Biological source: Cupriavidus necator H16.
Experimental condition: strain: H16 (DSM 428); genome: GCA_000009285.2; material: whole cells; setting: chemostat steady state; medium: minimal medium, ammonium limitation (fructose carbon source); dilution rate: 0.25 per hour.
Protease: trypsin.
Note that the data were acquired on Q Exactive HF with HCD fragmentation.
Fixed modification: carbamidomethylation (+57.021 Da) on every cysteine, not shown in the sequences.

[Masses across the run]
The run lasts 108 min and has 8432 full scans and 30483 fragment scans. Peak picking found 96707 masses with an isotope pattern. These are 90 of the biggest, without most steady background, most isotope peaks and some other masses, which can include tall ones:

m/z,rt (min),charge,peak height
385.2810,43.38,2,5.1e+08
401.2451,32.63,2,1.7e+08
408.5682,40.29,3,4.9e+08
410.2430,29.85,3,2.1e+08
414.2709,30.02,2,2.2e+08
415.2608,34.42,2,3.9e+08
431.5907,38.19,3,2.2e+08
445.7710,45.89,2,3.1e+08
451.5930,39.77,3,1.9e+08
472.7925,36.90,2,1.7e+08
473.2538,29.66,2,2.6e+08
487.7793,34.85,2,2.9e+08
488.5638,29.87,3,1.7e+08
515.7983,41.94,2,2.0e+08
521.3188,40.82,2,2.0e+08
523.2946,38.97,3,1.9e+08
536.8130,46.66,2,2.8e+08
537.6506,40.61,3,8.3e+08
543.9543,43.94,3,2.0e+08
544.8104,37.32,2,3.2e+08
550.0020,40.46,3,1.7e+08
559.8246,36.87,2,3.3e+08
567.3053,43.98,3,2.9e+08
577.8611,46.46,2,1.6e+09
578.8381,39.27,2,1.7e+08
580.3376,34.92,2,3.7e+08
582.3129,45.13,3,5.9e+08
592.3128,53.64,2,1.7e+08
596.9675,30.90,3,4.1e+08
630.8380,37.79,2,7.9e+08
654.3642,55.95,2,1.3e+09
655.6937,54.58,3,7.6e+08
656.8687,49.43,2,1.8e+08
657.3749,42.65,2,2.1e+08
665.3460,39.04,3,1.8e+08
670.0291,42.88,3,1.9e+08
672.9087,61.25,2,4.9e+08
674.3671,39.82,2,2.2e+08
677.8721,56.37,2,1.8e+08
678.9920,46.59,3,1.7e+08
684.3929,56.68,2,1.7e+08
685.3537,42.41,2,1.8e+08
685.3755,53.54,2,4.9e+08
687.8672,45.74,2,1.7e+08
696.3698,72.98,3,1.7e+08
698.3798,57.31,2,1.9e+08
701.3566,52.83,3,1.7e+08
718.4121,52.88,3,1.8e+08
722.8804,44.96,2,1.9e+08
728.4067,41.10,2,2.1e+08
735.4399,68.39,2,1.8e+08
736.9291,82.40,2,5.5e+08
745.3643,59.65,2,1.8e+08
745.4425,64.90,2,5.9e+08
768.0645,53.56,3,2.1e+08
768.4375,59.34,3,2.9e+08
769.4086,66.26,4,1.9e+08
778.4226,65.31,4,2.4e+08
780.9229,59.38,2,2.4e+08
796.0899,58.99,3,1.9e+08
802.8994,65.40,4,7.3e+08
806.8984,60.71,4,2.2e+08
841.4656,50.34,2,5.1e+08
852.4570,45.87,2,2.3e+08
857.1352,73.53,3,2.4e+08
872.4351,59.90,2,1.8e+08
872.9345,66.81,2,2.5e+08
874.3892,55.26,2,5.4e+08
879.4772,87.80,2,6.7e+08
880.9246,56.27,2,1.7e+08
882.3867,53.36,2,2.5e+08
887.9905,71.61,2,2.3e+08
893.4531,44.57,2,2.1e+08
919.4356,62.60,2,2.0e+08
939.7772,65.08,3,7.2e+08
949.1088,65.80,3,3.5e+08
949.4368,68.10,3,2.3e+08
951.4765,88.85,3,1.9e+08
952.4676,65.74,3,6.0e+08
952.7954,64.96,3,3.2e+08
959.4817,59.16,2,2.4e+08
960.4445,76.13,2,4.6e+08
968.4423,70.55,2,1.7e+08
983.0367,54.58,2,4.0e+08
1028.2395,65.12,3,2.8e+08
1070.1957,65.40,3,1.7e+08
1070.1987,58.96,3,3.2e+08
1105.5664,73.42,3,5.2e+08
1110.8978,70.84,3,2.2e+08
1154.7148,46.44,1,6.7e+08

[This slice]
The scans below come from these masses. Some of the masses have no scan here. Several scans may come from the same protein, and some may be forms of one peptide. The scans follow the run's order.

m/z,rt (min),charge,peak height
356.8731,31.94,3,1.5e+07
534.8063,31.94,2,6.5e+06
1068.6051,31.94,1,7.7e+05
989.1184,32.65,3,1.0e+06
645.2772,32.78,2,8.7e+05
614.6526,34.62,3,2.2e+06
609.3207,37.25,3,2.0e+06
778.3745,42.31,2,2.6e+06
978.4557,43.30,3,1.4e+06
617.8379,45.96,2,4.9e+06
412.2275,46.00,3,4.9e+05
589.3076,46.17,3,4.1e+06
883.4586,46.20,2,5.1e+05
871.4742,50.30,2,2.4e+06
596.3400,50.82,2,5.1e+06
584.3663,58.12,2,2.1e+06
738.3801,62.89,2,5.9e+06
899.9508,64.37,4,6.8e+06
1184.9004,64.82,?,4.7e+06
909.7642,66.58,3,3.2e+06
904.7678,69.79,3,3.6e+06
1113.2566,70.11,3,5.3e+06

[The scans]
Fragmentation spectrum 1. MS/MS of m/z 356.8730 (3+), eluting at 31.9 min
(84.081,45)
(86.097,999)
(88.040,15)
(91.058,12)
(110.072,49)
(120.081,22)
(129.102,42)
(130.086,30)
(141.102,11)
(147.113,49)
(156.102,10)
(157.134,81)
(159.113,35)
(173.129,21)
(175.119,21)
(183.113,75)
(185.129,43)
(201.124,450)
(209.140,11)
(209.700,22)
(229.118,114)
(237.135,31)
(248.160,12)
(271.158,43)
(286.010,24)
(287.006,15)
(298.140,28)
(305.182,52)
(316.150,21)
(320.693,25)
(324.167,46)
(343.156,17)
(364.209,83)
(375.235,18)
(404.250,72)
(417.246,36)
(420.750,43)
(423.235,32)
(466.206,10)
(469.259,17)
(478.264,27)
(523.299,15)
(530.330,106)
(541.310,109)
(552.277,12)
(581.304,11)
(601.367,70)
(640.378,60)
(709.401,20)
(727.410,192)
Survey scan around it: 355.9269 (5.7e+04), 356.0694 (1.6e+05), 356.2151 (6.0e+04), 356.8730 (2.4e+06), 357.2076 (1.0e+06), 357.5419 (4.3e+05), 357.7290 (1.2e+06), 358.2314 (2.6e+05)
Ions assigned: y1 at 147.113; y2 at 248.160; y3 at 305.182; y4 at 404.250; y5 at 541.310; y5++ at 271.158; y6 at 640.378; y6++ at 320.693; y7 at 727.410; y7++ at 364.209; y8++ at 420.750; y9++ at 478.264; b2 at 229.118; y1-H2O at 129.102; y1-NH3 at 130.086; y5-H2O at 523.299; y7-H2O at 709.401; y9-H2O++ at 469.259; a2 at 201.124; VH-CO internal at 209.140; VH internal at 237.135; DLS-H2O internal at 298.140; DLS internal at 316.150; SVH internal at 324.167; SVHV internal at 423.235; immonium K-NH3 at 84.081; immonium L/I at 86.097; immonium D at 88.040; immonium H at 110.072
Likeliest peptide: LDLSVHVGTK
Match confidence: near certain
Could also be: none
From: FdhF/YdeP family oxidoreductase (cbbB, Q0K1F2)

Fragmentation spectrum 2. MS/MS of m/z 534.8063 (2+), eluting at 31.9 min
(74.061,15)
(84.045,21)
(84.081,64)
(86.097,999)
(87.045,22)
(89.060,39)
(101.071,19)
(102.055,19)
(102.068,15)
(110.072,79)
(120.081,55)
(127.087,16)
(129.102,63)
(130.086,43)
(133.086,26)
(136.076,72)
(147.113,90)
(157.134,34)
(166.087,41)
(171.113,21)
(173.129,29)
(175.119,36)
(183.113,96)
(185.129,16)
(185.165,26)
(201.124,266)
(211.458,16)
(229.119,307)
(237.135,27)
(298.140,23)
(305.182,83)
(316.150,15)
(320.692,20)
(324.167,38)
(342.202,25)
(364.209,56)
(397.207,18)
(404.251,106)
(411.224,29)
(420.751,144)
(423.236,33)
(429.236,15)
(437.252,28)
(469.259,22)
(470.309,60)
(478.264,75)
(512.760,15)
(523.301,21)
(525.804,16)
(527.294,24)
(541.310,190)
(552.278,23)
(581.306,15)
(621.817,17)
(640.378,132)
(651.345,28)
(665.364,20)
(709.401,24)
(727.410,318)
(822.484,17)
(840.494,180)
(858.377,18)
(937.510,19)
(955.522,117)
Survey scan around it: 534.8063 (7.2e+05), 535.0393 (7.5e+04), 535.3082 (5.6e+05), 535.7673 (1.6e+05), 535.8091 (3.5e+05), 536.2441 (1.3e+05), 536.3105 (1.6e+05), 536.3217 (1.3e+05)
Same neutral mass as scan 1, in a different charge state and at about the same time. Shared peaks include that scan's y4, y5, y6, y6++, y7, y7++, y8++ and y9++.
Ions assigned: y1 at 147.113; y3 at 305.182; y4 at 404.251; y5 at 541.310; y6 at 640.378; y6++ at 320.692; y7 at 727.410; y7++ at 364.209; y8 at 840.494; y8++ at 420.751; y9 at 955.522; y9++ at 478.264; b2 at 229.119; b3 at 342.202; b4 at 429.236; b6 at 665.364; y1-H2O at 129.102; y1-NH3 at 130.086; y5-H2O at 523.301; y7-H2O at 709.401; y8-H2O at 822.484; y9-H2O at 937.510; y9-H2O++ at 469.259; a2 at 201.124; precursor-H2O++ at 525.804; VH internal at 237.135; DLS-H2O internal at 298.140; DLS internal at 316.150; SVH internal at 324.167; SVHV internal at 423.236; LSVH internal at 437.252; immonium T at 74.061; immonium K-NH3 at 84.081; immonium L/I at 86.097; immonium H at 110.072
Likeliest peptide: LDLSVHVGTK
Match confidence: near certain
Could also be: none
From: FdhF/YdeP family oxidoreductase (cbbB, Q0K1F2)

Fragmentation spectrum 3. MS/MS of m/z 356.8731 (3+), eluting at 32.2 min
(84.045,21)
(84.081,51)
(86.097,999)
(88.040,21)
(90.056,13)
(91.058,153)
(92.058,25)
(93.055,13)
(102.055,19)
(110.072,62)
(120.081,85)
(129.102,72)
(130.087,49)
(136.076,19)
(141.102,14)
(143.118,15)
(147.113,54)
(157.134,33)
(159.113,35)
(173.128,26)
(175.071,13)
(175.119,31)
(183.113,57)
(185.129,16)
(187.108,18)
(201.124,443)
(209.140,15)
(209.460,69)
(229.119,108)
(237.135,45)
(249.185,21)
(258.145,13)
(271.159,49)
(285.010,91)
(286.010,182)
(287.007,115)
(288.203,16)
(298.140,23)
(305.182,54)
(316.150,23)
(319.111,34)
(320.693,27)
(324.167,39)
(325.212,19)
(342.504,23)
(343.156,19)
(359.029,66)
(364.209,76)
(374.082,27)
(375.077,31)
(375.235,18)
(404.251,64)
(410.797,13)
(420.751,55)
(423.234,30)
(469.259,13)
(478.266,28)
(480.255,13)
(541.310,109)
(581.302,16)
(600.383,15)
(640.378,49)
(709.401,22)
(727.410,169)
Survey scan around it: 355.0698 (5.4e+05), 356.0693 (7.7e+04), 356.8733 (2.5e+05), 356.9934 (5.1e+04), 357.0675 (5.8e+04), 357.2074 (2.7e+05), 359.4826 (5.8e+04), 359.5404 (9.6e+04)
The same precursor as scan 1 and at about the same time. Shared peaks include that scan's y5, y5++, y6, y6++, y7, y7++, y8++ and y9++.
Ions assigned: y1 at 147.113; y3 at 305.182; y4 at 404.251; y5 at 541.310; y5++ at 271.159; y6 at 640.378; y6++ at 320.693; y7 at 727.410; y7++ at 364.209; y8++ at 420.751; y9++ at 478.266; b2 at 229.119; y1-H2O at 129.102; y1-NH3 at 130.087; y7-H2O at 709.401; y9-H2O++ at 469.259; a2 at 201.124; SV-CO internal at 159.113; SV internal at 187.108; VH-CO internal at 209.140; VH internal at 237.135; VGT internal at 258.145; DLS-H2O internal at 298.140; DLS internal at 316.150; SVH internal at 324.167; SVHV internal at 423.234; immonium K-NH3 at 84.081; immonium L/I at 86.097; immonium D at 88.040; immonium H at 110.072
Likeliest peptide: LDLSVHVGTK
Match confidence: near certain
Could also be: none
From: FdhF/YdeP family oxidoreductase (cbbB, Q0K1F2)

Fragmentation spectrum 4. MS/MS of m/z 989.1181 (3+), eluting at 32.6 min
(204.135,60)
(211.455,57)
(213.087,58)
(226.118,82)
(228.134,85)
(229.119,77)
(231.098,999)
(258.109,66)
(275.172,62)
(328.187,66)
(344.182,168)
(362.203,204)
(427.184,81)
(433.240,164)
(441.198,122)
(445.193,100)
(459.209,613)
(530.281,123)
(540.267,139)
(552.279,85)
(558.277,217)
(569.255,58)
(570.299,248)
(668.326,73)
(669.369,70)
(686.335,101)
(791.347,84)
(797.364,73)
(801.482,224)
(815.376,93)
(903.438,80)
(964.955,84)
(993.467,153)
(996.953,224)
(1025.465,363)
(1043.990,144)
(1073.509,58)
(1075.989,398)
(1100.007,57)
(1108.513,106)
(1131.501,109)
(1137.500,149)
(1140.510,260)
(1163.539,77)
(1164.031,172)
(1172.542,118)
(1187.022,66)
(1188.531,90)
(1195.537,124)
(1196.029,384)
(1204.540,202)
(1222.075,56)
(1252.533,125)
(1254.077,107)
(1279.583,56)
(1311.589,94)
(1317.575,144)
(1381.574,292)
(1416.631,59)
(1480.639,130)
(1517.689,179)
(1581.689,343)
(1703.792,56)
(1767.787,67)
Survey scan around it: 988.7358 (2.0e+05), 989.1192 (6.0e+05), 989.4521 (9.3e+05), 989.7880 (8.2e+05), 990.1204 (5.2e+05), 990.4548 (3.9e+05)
Ions assigned: y2 at 204.135; y3 at 275.172; y4 at 362.203; y5 at 433.240; y6 at 570.299; y7 at 669.369; y9 at 903.438; y11 at 1137.500; y11++ at 569.255; y12 at 1252.533; y13 at 1381.574; y14 at 1480.639; y15 at 1581.689; y15++ at 791.347; y17 at 1767.787; y19++ at 996.953; y20++ at 1025.465; y21++ at 1075.989; y22++ at 1140.510; y23++ at 1204.540; y24++ at 1254.077; y25++ at 1311.589; b2 at 231.098; b3 at 344.182; b4 at 459.209; b5 at 558.277; b6 at 686.335; b7 at 815.376; y11-CH4SO at 1073.509; y12-CH4SO at 1188.531; y13-CH4SO at 1317.575; y15-CH4SO at 1517.689; y17-CH4SO at 1703.792; y19-CH4SO++ at 964.955; y20-CH4SO++ at 993.467; y21-CH4SO++ at 1043.990; y22-CH4SO++ at 1108.513; y22-H2O++ at 1131.501; y23-CH4SO++ at 1172.542; y23-H2O++ at 1195.537; y23-NH3++ at 1196.029; y24-CH4SO++ at 1222.075; y25-CH4SO++ at 1279.583; b2-H2O at 213.087; b4-H2O at 441.198; b5-H2O at 540.267; b6-H2O at 668.326; b7-H2O at 797.364; a5 at 530.281; PQ internal at 226.118; VQ internal at 228.134; LD internal at 229.119; QE internal at 258.109; LDV internal at 328.187; TVED internal at 445.193
Likeliest peptide: TELDVQETGPQSVTVEDSM(ox)SM(ox)VHASAGK
Match confidence: near certain
Could also be: none
From: FdhF/YdeP family oxidoreductase (cbbB, Q0K1F2)

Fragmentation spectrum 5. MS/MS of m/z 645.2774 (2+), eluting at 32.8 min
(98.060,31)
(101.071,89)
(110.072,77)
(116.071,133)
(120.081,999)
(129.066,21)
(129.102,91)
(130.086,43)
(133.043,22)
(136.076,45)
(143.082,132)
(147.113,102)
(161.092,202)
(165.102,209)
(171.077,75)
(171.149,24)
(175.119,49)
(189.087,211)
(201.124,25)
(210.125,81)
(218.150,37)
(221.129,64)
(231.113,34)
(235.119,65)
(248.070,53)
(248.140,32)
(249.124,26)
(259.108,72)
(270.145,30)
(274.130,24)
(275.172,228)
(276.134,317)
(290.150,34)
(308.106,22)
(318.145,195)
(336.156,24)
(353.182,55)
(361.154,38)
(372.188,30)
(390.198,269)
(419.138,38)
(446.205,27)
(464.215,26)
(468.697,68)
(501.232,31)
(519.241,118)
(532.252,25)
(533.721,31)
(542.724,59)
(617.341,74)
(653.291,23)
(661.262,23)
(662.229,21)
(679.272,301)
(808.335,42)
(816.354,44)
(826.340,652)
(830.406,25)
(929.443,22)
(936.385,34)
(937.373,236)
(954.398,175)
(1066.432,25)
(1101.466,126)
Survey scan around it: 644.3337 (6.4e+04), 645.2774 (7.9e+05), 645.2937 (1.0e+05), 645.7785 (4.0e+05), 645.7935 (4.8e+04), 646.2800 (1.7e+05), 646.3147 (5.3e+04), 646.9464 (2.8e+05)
Ions assigned: y1 at 147.113; y2 at 218.150; y3 at 275.172; y4 at 390.198; y5 at 519.241; y6 at 679.272; y7 at 826.340; y8 at 954.398; y9 at 1101.466; b2 at 189.087; b3 at 336.156; b4 at 464.215; y1-H2O at 129.102; y1-NH3 at 130.086; y2-NH3 at 201.124; y4-H2O at 372.188; y5-H2O at 501.232; y6-H2O at 661.262; y7-H2O at 808.335; y8-H2O at 936.385; y8-NH3 at 937.373; y8-H2O++ at 468.697; y9-NH3++ at 542.724; b2-H2O at 171.077; b3-H2O at 318.145; b4-H2O at 446.205; a2 at 161.092; GA internal at 129.066; TF-CO internal at 221.129; TF-H2O internal at 231.113; FQ-CO internal at 248.140; TF internal at 249.124; FQ internal at 276.134; FC internal at 308.106; immonium Q at 101.071; immonium F at 120.081; immonium C(cam) at 133.043
Likeliest peptide: STFQFCEN(deam)GAK
Match confidence: near certain
Could also be: none
From: FdhF/YdeP family oxidoreductase (cbbB, Q0K1F2)

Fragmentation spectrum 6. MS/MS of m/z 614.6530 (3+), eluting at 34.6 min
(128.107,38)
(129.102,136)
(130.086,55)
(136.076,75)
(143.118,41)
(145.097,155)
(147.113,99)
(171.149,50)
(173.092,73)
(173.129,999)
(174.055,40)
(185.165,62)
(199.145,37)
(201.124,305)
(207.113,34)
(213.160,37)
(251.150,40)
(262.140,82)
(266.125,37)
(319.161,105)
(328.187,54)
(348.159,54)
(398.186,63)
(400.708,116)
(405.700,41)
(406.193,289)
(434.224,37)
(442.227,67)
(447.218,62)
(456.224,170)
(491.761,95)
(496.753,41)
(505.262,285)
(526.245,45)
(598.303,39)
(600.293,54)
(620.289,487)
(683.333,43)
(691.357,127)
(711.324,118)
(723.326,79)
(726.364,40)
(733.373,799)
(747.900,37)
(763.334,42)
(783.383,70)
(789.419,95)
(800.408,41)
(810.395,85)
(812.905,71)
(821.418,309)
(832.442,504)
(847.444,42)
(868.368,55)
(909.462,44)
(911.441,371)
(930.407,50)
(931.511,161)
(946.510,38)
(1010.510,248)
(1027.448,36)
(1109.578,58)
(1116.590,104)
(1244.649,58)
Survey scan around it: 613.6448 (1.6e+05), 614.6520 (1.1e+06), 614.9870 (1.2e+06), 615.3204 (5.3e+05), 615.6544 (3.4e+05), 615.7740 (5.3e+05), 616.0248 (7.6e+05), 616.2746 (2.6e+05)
Ions assigned: y1 at 147.113; y2 at 262.140; y3 at 319.161; y4 at 406.193; y5 at 505.262; y6 at 620.289; y7 at 733.373; y8 at 832.442; y9 at 931.511; y11 at 1116.590; y12 at 1244.649; y13++ at 691.357; y14++ at 747.900; y15++ at 821.418; b2 at 201.124; b3 at 348.159; b5 at 598.303; b6 at 726.364; b7 at 783.383; b8 at 911.441; b8++ at 456.224; b9 at 1010.510; b10 at 1109.578; y1-H2O at 129.102; y1-NH3 at 130.086; y15-CH4SO++ at 789.419; y15-NH3++ at 812.905; b8-CH4SO at 847.444; b8-H2O++ at 447.218; b9-CH4SO at 946.510; b9-H2O++ at 496.753; a2 at 173.129; VV-CO internal at 171.149; VL-CO internal at 185.165; VV internal at 199.145; VL internal at 213.160; LH internal at 251.150; HQ internal at 266.125; VLD internal at 328.187; M(ox)LH internal at 398.186; M(ox)LHQ internal at 526.245
Likeliest peptide: TVM(ox)LHQGQVVLDVSGDK
Match confidence: near certain
Could also be: none
From: ABC transporter ATP-binding protein (H16_A1397, Q0KBT8)

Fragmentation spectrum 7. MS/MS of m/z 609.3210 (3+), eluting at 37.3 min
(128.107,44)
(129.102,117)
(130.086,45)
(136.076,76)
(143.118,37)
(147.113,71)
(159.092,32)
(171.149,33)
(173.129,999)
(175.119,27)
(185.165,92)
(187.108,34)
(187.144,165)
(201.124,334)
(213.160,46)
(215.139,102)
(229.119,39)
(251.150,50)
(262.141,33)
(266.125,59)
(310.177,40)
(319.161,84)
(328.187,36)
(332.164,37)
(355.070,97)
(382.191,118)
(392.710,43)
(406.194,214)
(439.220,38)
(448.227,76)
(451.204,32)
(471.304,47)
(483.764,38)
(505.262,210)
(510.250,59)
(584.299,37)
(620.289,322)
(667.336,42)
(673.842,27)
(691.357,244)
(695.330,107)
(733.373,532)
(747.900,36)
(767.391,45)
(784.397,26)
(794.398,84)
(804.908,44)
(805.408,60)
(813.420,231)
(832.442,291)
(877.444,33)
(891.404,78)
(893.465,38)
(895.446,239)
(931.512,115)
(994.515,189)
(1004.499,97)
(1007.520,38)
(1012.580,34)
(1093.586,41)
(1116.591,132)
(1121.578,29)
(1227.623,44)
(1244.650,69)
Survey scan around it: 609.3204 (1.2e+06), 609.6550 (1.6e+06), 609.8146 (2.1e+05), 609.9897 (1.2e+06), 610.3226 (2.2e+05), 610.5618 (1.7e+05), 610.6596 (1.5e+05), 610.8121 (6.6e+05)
Relative to scan 6, the neutral mass is about 16.00 Da lighter. The peaks in common include scan 6's y6, y7, y8, y9, y11, y12, y13++ and y14++. Shifted by that mass, divided by the ion's charge: that scan's b3 to 332.164, b7 to 767.391, b8 to 895.446, b8++ to 448.227, b9 to 994.515.
Ions assigned: y1 at 147.113; y2 at 262.141; y3 at 319.161; y4 at 406.194; y5 at 505.262; y6 at 620.289; y7 at 733.373; y8 at 832.442; y9 at 931.512; y11 at 1116.591; y12 at 1244.650; y13++ at 691.357; y14++ at 747.900; y15++ at 813.420; b2 at 201.124; b3 at 332.164; b7 at 767.391; b8 at 895.446; b8++ at 448.227; b9 at 994.515; b10 at 1093.586; y1-H2O at 129.102; y1-NH3 at 130.086; y12-NH3 at 1227.623; y15-NH3++ at 804.908; b8-H2O++ at 439.220; a2 at 173.129; VL-CO internal at 185.165; VS internal at 187.108; VL internal at 213.160; LD internal at 229.119; LH internal at 251.150; HQ internal at 266.125; VLD internal at 328.187; MLH internal at 382.191; HQGQ internal at 451.204; MLHQ internal at 510.250; y15-NH3++ isotope at 805.408
Likeliest peptide: TVMLHQGQVVLDVSGDK
Match confidence: near certain
Could also be: none
From: ABC transporter ATP-binding protein (H16_A1397, Q0KBT8)

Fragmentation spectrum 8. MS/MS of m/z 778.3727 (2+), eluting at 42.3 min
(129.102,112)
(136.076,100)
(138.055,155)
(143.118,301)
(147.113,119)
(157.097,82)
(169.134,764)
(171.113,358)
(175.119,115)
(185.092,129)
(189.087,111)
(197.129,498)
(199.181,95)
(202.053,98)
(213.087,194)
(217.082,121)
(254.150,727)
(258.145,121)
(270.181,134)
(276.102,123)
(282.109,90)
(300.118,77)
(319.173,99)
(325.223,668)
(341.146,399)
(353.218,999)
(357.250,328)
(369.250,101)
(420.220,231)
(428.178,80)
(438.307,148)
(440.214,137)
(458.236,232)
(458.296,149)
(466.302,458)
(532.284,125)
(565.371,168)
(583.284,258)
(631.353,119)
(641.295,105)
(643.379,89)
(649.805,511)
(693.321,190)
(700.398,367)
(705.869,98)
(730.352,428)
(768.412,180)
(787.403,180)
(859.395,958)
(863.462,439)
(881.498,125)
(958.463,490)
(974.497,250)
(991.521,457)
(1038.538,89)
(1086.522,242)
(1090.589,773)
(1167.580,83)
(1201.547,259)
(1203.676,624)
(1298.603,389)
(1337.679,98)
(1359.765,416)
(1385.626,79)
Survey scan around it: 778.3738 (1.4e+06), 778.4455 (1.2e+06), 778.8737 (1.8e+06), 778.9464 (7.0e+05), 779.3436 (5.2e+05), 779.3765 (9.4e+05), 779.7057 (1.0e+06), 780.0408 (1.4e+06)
Ions assigned: y1 at 175.119; y3 at 319.173; y4 at 420.220; y5 at 583.284; y6 at 730.352; y7 at 859.395; y8 at 958.463; y9 at 1086.522; y10 at 1201.547; y11 at 1298.603; y11++ at 649.805; y12 at 1385.626; y12++ at 693.321; b2 at 171.113; b3 at 258.145; y11-NH3++ at 641.295; a2 at 143.118; SPD-H2O internal at 282.109; SPD internal at 300.118; PDQ internal at 341.146; SPDQ internal at 428.178; PDQV internal at 440.214; immonium Y at 136.076
Likeliest peptide: GLSPDQVEFYTSGR
Match confidence: near certain
Could also be: none
From: FdhF/YdeP family oxidoreductase (cbbB, Q0K1F2)

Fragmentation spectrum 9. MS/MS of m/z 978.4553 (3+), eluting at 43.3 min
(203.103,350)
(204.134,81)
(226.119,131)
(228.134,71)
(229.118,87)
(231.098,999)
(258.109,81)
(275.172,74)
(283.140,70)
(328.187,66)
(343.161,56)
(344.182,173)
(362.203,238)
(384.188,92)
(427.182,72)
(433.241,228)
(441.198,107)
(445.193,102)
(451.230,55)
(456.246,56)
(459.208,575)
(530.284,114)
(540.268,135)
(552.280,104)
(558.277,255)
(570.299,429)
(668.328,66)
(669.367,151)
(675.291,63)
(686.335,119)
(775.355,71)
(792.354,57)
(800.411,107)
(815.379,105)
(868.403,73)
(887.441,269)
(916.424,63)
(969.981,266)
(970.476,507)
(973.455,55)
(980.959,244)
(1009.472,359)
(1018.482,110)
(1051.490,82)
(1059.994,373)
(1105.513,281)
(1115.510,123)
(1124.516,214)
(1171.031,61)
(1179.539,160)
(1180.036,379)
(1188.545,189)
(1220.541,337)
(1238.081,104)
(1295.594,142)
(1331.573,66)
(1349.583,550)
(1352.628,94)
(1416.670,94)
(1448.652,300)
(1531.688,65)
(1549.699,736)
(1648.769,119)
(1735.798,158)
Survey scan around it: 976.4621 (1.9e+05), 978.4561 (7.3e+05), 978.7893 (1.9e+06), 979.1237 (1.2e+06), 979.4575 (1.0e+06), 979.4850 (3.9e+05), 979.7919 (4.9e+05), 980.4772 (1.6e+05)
Relative to scan 4, this peptide measures about 31.99 Da lighter. The peaks in common include that scan's b6, b7, y2, y3, y4, y5, y6 and y7. Moved by the same mass: that scan's y11 to 1105.513, y12 to 1220.541, y13 to 1349.583, y14 to 1448.652, y15 to 1549.699.
Ions assigned: y2 at 204.134; y3 at 275.172; y4 at 362.203; y5 at 433.241; y6 at 570.299; y7 at 669.367; y8 at 800.411; y9 at 887.441; y10 at 1018.482; y11 at 1105.513; y12 at 1220.541; y13 at 1349.583; y13++ at 675.291; y14 at 1448.652; y15 at 1549.699; y15++ at 775.355; y16 at 1648.769; y17 at 1735.798; y17++ at 868.403; y19++ at 980.959; y20++ at 1009.472; y21++ at 1059.994; y22++ at 1124.516; y23++ at 1188.545; y24++ at 1238.081; y25++ at 1295.594; b2 at 231.098; b3 at 344.182; b4 at 459.208; b5 at 558.277; b6 at 686.335; b7 at 815.379; b8 at 916.424; b9 at 973.455; y13-H2O at 1331.573; y15-H2O at 1531.688; y21-NH3++ at 1051.490; y22-H2O++ at 1115.510; y23-H2O++ at 1179.539; y23-NH3++ at 1180.036; b4-H2O at 441.198; b5-H2O at 540.268; b6-H2O at 668.328; a2 at 203.103; a5 at 530.284; PQ internal at 226.119; VQ internal at 228.134; LD internal at 229.118; QE internal at 258.109; GPQ internal at 283.140; LDV internal at 328.187; DVQ internal at 343.161; TGPQ internal at 384.188; TVED internal at 445.193; LDVQ internal at 456.246
Likeliest peptide: TELDVQETGPQSVTVEDSMSMVHASAGK
Match confidence: near certain
Could also be: none
From: FdhF/YdeP family oxidoreductase (cbbB, Q0K1F2)

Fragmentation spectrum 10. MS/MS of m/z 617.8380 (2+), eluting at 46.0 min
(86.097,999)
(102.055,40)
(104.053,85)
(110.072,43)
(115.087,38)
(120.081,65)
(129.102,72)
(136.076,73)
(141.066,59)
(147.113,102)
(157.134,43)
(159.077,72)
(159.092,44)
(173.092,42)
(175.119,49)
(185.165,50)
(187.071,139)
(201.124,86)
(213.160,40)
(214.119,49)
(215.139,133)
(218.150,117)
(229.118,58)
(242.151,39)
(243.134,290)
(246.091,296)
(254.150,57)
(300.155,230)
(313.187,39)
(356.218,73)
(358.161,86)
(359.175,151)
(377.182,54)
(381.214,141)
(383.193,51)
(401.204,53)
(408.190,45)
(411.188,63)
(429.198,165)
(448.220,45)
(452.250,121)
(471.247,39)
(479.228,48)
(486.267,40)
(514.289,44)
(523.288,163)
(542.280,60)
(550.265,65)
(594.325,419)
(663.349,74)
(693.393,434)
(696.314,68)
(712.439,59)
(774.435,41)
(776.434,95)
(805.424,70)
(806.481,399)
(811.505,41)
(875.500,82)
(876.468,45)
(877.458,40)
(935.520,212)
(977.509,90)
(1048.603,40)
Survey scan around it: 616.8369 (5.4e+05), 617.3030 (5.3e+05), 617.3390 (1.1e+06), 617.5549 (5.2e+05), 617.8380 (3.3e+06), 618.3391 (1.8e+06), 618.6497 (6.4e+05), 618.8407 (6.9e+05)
Ions assigned: y1 at 147.113; y2 at 218.150; y3 at 381.214; y4 at 452.250; y5 at 523.288; y6 at 594.325; y7 at 693.393; y8 at 806.481; y9 at 935.520; y10 at 1048.603; b2 at 187.071; b3 at 300.155; b4 at 429.198; b5 at 542.280; y1-H2O at 129.102; y2-NH3 at 201.124; b4-H2O at 411.188; a2 at 159.077; a4 at 401.204; a5 at 514.289; LV-CO internal at 185.165; LV internal at 213.160; AAA internal at 214.119; LE-CO internal at 215.139; DL internal at 229.118; VAA internal at 242.151; LE internal at 243.134; VAAA internal at 313.187; LEL internal at 356.218; DLE internal at 358.161; AAAY internal at 377.182; DLEL internal at 471.247; immonium L/I at 86.097; immonium E at 102.055; immonium Y at 136.076
Likeliest peptide: ADLELVAAAYAK
Match confidence: near certain
Could also be: none
From: FdhF/YdeP family oxidoreductase (cbbB, Q0K1F2)

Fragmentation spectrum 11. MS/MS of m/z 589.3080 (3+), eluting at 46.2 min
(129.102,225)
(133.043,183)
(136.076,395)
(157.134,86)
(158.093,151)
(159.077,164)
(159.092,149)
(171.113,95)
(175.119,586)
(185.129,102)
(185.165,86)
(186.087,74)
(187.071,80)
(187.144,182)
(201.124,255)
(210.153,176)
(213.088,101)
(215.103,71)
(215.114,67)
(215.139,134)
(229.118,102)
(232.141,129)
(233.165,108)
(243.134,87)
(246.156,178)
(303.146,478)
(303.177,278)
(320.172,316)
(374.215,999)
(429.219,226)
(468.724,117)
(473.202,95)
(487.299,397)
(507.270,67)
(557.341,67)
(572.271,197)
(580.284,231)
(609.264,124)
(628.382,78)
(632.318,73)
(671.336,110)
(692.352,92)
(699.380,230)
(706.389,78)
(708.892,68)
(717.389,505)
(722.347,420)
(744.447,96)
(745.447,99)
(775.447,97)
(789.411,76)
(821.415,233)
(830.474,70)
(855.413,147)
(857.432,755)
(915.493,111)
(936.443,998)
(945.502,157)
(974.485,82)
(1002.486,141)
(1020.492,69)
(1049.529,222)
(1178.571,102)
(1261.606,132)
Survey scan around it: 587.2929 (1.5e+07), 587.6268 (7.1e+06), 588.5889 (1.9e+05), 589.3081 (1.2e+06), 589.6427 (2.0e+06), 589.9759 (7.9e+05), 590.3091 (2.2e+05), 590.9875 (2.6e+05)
Ions assigned: y1 at 175.119; y2 at 232.141; y3 at 303.177; y4 at 374.215; y5 at 487.299; y7 at 717.389; y8 at 830.474; y9 at 945.502; b2 at 171.113; b6 at 609.264; b7 at 722.347; b8 at 821.415; b9 at 936.443; b9++ at 468.724; b10 at 1049.529; b11 at 1178.571; y1-NH3 at 158.093; y2-NH3 at 215.114; y7-H2O at 699.380; b12-H2O at 1261.606; IA-CO internal at 157.134; IA internal at 185.129; TI-CO internal at 187.144; DL-CO internal at 201.124; VD internal at 215.103; TI internal at 215.139; DL internal at 229.118; LE internal at 243.134
Likeliest peptide: GLEHGDLVDIETIAAGR
Match confidence: near certain
Could also be: none
From: FdhF/YdeP family oxidoreductase (cbbB, Q0K1F2)

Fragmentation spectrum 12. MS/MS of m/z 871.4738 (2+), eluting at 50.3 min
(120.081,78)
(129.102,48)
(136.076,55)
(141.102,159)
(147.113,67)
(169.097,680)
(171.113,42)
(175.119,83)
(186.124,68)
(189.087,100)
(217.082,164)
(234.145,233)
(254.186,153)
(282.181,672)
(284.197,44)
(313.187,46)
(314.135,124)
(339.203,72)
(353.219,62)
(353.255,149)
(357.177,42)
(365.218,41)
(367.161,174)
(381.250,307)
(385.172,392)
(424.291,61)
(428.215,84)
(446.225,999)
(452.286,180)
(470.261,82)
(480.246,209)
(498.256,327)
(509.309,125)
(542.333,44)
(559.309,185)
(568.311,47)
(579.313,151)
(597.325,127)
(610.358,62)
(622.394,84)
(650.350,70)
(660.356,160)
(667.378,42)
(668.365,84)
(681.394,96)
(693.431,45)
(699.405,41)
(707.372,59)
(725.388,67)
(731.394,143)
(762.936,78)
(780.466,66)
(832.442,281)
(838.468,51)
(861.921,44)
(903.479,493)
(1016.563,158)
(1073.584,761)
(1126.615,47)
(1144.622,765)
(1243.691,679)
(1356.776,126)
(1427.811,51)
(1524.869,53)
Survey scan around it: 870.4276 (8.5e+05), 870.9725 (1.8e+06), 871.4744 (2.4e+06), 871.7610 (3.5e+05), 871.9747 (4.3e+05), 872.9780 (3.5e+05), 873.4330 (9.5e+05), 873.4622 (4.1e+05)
Ions assigned: y1 at 147.113; y2 at 234.145; y4 at 446.225; y5 at 559.309; y6 at 660.356; y7 at 731.394; y8 at 832.442; y9 at 903.479; y10 at 1016.563; y11 at 1073.584; y12 at 1144.622; y13 at 1243.691; y14 at 1356.776; y15 at 1427.811; y16 at 1524.869; y16++ at 762.936; b2 at 217.082; b3 at 314.135; b4 at 385.172; b5 at 498.256; b6 at 597.325; b7 at 668.365; b8 at 725.388; b9 at 838.468; y1-H2O at 129.102; y4-H2O at 428.215; y12-H2O at 1126.615; b4-H2O at 367.161; b5-H2O at 480.246; b6-H2O at 579.313; b7-H2O at 650.350; b8-H2O at 707.372; a2 at 189.087; a4 at 357.177; a5 at 470.261; PA-CO internal at 141.102; PA internal at 169.097; VA internal at 171.113; PAI internal at 282.181; AIV internal at 284.197; AGIA internal at 313.187; PAIV internal at 381.250; PAIVA internal at 452.286; PAIVAG internal at 509.309
Likeliest peptide: SEPAIVAGIATATLPDSK at M+1
Match confidence: near certain
Could also be: none
From: FdhF/YdeP family oxidoreductase (cbbB, Q0K1F2)

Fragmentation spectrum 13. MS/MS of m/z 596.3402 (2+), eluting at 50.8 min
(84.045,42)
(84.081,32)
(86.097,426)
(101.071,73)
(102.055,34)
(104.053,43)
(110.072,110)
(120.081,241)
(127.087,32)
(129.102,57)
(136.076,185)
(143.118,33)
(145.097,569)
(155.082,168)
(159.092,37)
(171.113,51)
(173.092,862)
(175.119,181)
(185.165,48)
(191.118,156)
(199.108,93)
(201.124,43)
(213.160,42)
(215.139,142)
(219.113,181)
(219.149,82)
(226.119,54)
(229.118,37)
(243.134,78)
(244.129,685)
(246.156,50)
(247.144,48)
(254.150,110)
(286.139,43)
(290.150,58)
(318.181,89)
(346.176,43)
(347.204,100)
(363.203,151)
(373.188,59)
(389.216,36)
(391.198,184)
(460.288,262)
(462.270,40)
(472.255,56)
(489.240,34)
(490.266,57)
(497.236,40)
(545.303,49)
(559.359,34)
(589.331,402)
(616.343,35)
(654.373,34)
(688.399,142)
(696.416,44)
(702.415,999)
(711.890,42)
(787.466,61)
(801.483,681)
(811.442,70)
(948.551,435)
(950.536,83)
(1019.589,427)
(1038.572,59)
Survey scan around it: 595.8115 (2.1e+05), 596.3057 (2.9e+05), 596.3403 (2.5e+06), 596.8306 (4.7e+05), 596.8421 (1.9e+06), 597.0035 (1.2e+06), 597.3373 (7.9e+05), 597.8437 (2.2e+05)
Ions assigned: y1 at 175.119; y2 at 246.156; y3 at 347.204; y4 at 460.288; y5 at 589.331; y6 at 702.415; y7 at 801.483; y8 at 948.551; y9 at 1019.589; b2 at 173.092; b3 at 244.129; b4 at 391.198; b5 at 490.266; b2-H2O at 155.082; b3-H2O at 226.119; b4-H2O at 373.188; b5-H2O at 472.255; a2 at 145.097; a4 at 363.203; a5 at 462.270; VL-CO internal at 185.165; AF-CO internal at 191.118; VL internal at 213.160; LT internal at 215.139; AF internal at 219.113; FV-CO internal at 219.149; LE internal at 243.134; FV internal at 247.144; AAF internal at 290.150; AFV internal at 318.181; AAFV internal at 389.216; immonium E-H2O at 84.045; immonium L/I at 86.097; immonium E at 102.055; immonium F at 120.081
Likeliest peptide: TAAFVLELTAR
Match confidence: near certain
Could also be: none
From: ABC transporter ATP-binding protein (H16_A1397, Q0KBT8)

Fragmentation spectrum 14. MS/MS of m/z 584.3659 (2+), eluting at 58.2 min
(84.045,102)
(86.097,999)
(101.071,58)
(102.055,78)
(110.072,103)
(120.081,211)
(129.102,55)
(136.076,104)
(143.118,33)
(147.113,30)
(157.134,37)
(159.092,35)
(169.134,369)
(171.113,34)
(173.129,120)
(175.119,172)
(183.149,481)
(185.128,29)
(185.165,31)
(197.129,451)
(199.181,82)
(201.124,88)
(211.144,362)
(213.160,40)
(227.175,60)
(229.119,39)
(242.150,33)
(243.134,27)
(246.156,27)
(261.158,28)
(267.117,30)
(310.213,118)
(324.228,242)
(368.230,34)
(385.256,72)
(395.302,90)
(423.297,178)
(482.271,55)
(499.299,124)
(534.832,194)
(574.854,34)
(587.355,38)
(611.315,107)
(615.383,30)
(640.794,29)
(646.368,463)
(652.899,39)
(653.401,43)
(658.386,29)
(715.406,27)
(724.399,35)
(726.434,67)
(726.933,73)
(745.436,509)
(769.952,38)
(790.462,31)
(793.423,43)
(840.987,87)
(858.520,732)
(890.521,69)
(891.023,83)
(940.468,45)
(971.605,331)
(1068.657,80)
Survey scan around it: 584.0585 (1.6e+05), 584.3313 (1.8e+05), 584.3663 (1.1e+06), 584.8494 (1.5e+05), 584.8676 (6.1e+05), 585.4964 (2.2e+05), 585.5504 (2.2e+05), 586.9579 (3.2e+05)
Ions assigned: y1 at 175.119; y3 at 385.256; y4 at 499.299; y5 at 646.368; y6 at 745.436; y7 at 858.520; y8 at 971.605; y9 at 1068.657; y9++ at 534.832; b2 at 197.129; b3 at 310.213; b4 at 423.297; y3-NH3 at 368.230; y4-NH3 at 482.271; a2 at 169.134; a4 at 395.302; PI-CO internal at 183.149; LV-CO internal at 185.165; IL-CO internal at 199.181; PI internal at 211.144; LV internal at 213.160; IL internal at 227.175; PIL internal at 324.228; immonium L/I at 86.097; immonium F at 120.081
Likeliest peptide: VPILVFNPLR
Match confidence: near certain
Could also be: none
From: FdhF/YdeP family oxidoreductase (cbbB, Q0K1F2)

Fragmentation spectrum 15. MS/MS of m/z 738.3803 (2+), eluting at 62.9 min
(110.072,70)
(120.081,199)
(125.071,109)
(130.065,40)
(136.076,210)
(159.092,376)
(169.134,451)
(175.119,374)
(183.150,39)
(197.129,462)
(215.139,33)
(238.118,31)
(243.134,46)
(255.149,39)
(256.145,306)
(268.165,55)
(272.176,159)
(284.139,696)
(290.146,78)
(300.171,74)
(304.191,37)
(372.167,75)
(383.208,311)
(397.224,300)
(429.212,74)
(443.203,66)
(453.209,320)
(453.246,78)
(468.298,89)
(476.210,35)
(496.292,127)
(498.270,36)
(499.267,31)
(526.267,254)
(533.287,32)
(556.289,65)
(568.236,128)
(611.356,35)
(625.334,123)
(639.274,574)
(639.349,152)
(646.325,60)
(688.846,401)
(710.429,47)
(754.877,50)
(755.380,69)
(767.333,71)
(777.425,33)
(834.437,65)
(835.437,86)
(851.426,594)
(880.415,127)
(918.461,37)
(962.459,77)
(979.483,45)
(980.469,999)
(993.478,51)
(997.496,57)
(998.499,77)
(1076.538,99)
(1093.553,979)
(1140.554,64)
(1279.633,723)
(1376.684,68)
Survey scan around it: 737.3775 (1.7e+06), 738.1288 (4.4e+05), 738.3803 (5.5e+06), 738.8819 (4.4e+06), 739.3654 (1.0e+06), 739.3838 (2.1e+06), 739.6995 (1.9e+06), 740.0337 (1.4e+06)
Ions assigned: y1 at 175.119; y2 at 290.146; y3 at 453.209; y4 at 568.236; y5 at 639.274; y7 at 851.426; y8 at 980.469; y9 at 1093.553; y10 at 1279.633; y11 at 1376.684; y11++ at 688.846; b2 at 197.129; b3 at 383.208; b4 at 496.292; b5 at 625.334; y8-H2O at 962.459; a2 at 169.134; a4 at 468.298; LE-CO internal at 215.139; LE internal at 243.134; PW-CO internal at 256.145; WL-CO internal at 272.176; PW internal at 284.139; WL internal at 300.171; PWL internal at 397.224; WLE internal at 429.212; PWLE internal at 526.267; PWLEL internal at 639.349; immonium Y at 136.076; immonium W at 159.092
Likeliest peptide: VPWLELVADYDR
Match confidence: near certain
Could also be: none
From: FdhF/YdeP family oxidoreductase (cbbB, Q0K1F2)
Likely co-fragmented peptide: FTLHFPSYFPVLQYADDR, 3+, precursor 739.37. Ions: y4 at 476.210; b4 at 499.267; y6 at 767.333; y7 at 880.415; y8 at 979.483; b8 at 993.478; y9 at 1076.538; b9 at 1140.554

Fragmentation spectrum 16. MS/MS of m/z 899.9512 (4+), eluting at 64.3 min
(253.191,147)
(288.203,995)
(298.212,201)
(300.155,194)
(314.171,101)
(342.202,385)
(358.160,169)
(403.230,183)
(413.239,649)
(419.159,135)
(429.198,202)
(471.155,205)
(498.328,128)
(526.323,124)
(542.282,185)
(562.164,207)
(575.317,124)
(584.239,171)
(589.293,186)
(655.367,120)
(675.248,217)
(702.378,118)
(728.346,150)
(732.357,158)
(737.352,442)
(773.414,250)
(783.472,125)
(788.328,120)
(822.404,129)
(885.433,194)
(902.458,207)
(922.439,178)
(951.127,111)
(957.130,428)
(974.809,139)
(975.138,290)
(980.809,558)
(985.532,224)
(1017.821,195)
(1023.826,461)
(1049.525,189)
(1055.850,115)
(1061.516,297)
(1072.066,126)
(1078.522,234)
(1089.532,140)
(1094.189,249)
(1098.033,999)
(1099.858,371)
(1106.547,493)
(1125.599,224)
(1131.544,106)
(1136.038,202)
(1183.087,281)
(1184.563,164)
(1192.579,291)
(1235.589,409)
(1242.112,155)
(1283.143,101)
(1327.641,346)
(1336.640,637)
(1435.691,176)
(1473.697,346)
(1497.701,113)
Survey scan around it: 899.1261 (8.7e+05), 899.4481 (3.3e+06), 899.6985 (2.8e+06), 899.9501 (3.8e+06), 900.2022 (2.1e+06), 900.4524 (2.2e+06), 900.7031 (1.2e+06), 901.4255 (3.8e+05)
Ions assigned: y2 at 288.203; y3 at 403.230; y5 at 589.293; y6 at 702.378; y7 at 773.414; y8 at 902.458; y9 at 1049.525; y10 at 1106.547; y11 at 1235.589; y12 at 1336.640; y13 at 1473.697; y13++ at 737.352; y15++ at 822.404; y19++ at 1078.522; y20++ at 1136.038; y21++ at 1192.579; y22++ at 1242.112; y24++ at 1327.641; y24+++ at 885.433; y26+++ at 957.130; y27+++ at 980.809; y28+++ at 1023.826; y29+++ at 1061.516; y30+++ at 1099.858; b3 at 298.212; b4 at 413.239; b5 at 526.323; b6 at 655.367; y13-H2O++ at 728.346; a5 at 498.328; LAD internal at 300.155; LEA internal at 314.171; LLD internal at 342.202; DLE internal at 358.160; DLEA internal at 429.198
Likeliest peptide: ALLDLEASQGNVLDHDFIAVHTEGFEALADDLR at M+2
Match confidence: near certain
Could also be: none
From: FdhF/YdeP family oxidoreductase (cbbB, Q0K1F2)

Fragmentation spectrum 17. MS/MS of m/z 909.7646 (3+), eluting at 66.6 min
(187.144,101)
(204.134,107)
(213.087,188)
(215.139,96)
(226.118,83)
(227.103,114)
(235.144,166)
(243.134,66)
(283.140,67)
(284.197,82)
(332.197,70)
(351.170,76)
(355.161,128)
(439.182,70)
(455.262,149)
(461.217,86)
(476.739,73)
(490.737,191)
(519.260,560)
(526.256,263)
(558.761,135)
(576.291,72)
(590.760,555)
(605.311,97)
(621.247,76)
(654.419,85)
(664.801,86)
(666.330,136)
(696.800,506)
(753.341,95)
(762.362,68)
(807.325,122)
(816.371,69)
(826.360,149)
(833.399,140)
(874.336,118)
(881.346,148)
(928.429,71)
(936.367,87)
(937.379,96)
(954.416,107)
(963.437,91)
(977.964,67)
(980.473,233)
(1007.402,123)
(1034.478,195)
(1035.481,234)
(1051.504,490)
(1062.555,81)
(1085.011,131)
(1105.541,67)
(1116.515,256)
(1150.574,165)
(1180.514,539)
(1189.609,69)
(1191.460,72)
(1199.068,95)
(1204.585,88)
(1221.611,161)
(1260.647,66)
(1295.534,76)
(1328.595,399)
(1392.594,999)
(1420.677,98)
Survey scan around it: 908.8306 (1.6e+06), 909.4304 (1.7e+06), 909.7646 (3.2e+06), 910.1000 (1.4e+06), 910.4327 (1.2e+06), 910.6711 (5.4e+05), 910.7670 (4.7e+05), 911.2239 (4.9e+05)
Ions assigned: y2 at 204.134; y3 at 351.170; y5 at 519.260; y6 at 666.330; y7 at 826.360; y8 at 954.416; y10 at 1180.514; y10++ at 590.760; y11 at 1295.534; y12 at 1392.594; y12++ at 696.800; y13++ at 753.341; b3 at 332.197; b5 at 605.311; b8 at 833.399; b9 at 980.473; b10 at 1051.504; b11 at 1150.574; b12 at 1221.611; y5-CH4SO at 455.262; y7-CH4SO at 762.362; y10-CH4SO at 1116.515; y10-CH4SO++ at 558.761; y12-CH4SO at 1328.595; y12-CH4SO++ at 664.801; b8-NH3 at 816.371; b9-NH3 at 963.437; b10-NH3 at 1034.478; b12-NH3 at 1204.585; PD internal at 213.087; PE internal at 227.103; VAL internal at 284.197; PEQ internal at 355.161; PDPE internal at 439.182; b10-NH3 isotope at 1035.481
Likeliest peptide: ALFCLGGNFAVALPDPEQCFPAM(ox)GK at M+1
Match confidence: near certain
Could also be: none
From: FdhF/YdeP family oxidoreductase (cbbB, Q0K1F2)

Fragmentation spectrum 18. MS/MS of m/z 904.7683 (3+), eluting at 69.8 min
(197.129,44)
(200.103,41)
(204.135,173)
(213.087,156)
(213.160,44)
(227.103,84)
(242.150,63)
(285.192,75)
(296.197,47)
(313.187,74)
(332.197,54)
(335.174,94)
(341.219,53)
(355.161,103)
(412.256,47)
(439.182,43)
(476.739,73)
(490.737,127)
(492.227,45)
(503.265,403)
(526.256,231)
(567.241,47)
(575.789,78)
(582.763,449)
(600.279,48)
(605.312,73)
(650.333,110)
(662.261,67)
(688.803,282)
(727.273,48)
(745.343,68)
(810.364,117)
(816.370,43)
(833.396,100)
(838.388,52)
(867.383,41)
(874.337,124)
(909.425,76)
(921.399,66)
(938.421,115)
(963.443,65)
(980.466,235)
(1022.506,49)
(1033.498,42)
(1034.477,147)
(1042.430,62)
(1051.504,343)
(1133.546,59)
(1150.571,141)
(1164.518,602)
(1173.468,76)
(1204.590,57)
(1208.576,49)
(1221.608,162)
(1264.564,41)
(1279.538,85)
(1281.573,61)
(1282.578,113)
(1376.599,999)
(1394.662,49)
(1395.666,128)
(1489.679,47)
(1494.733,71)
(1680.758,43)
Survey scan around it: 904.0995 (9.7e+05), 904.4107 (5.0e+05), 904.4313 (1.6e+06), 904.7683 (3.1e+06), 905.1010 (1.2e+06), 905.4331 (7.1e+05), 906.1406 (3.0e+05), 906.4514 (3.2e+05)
Ions assigned: y2 at 204.135; y3 at 335.174; y5 at 503.265; y6 at 650.333; y7 at 810.364; y8 at 938.421; y10 at 1164.518; y10++ at 582.763; y11 at 1279.538; y12 at 1376.599; y12++ at 688.803; y13 at 1489.679; y13++ at 745.343; b3 at 332.197; b4 at 492.227; b5 at 605.312; b8 at 833.396; b9 at 980.466; b10 at 1051.504; b11 at 1150.571; b12 at 1221.608; y8-NH3 at 921.399; b8-NH3 at 816.370; b9-NH3 at 963.443; b10-H2O at 1033.498; b10-NH3 at 1034.477; b11-NH3 at 1133.546; b12-NH3 at 1204.590; PD internal at 213.087; PE internal at 227.103; AVA internal at 242.150; PEQ internal at 355.161; PDPE internal at 439.182; PDPEQ internal at 567.241; PEQCF internal at 662.261; PDPEQC internal at 727.273
Likeliest peptide: ALFCLGGNFAVALPDPEQCFPAMGK at M+2
Match confidence: near certain
Could also be: none
From: FdhF/YdeP family oxidoreductase (cbbB, Q0K1F2)

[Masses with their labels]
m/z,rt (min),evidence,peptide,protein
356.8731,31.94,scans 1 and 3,LDLSVHVGTK,cbbB
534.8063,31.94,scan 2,LDLSVHVGTK,cbbB
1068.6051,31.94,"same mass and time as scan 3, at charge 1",LDLSVHVGTK,cbbB
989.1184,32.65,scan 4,TELDVQETGPQSVTVEDSM(ox)SM(ox)VHASAGK,cbbB
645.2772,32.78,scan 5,STFQFCEN(deam)GAK,cbbB
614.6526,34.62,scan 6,TVM(ox)LHQGQVVLDVSGDK,ABC transporter ATP-binding protein (Q0KBT8)
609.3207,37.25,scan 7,TVMLHQGQVVLDVSGDK,ABC transporter ATP-binding protein (Q0KBT8)
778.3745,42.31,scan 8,GLSPDQVEFYTSGR,cbbB
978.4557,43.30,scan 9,TELDVQETGPQSVTVEDSMSMVHASAGK,cbbB
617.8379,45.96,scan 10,ADLELVAAAYAK,cbbB
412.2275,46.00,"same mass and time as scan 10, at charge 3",ADLELVAAAYAK,cbbB
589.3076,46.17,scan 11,GLEHGDLVDIETIAAGR,cbbB
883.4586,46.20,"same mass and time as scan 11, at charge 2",GLEHGDLVDIETIAAGR,cbbB
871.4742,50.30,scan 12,SEPAIVAGIATATLPDSK at M+1,cbbB
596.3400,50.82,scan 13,TAAFVLELTAR,ABC transporter ATP-binding protein (Q0KBT8)
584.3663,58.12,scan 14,VPILVFNPLR,cbbB
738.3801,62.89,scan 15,VPWLELVADYDR,cbbB
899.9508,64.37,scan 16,ALLDLEASQGNVLDHDFIAVHTEGFEALADDLR at M+2,cbbB
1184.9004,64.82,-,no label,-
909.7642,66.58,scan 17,ALFCLGGNFAVALPDPEQCFPAM(ox)GK at M+1,cbbB
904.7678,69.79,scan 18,ALFCLGGNFAVALPDPEQCFPAMGK at M+2,cbbB
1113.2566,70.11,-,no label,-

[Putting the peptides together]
- Scans 1, 2, 3, 4, 5, 8, 9, 10, 11, 12, 14, 15, 16, 17 and 18: 11 peptides of FdhF/YdeP family oxidoreductase (cbbB, Q0K1F2). These scans cover residues 66-76, 145-158, 242-251, 297-329, 345-356, 457-491, 512-539, 549-578 and 684-700 of its 757 residues.
- Scans 6, 7 and 13: 2 peptides of ABC transporter ATP-binding protein (H16_A1397, Q0KBT8). These scans cover residues 183-193 and 219-235 of its 264 residues.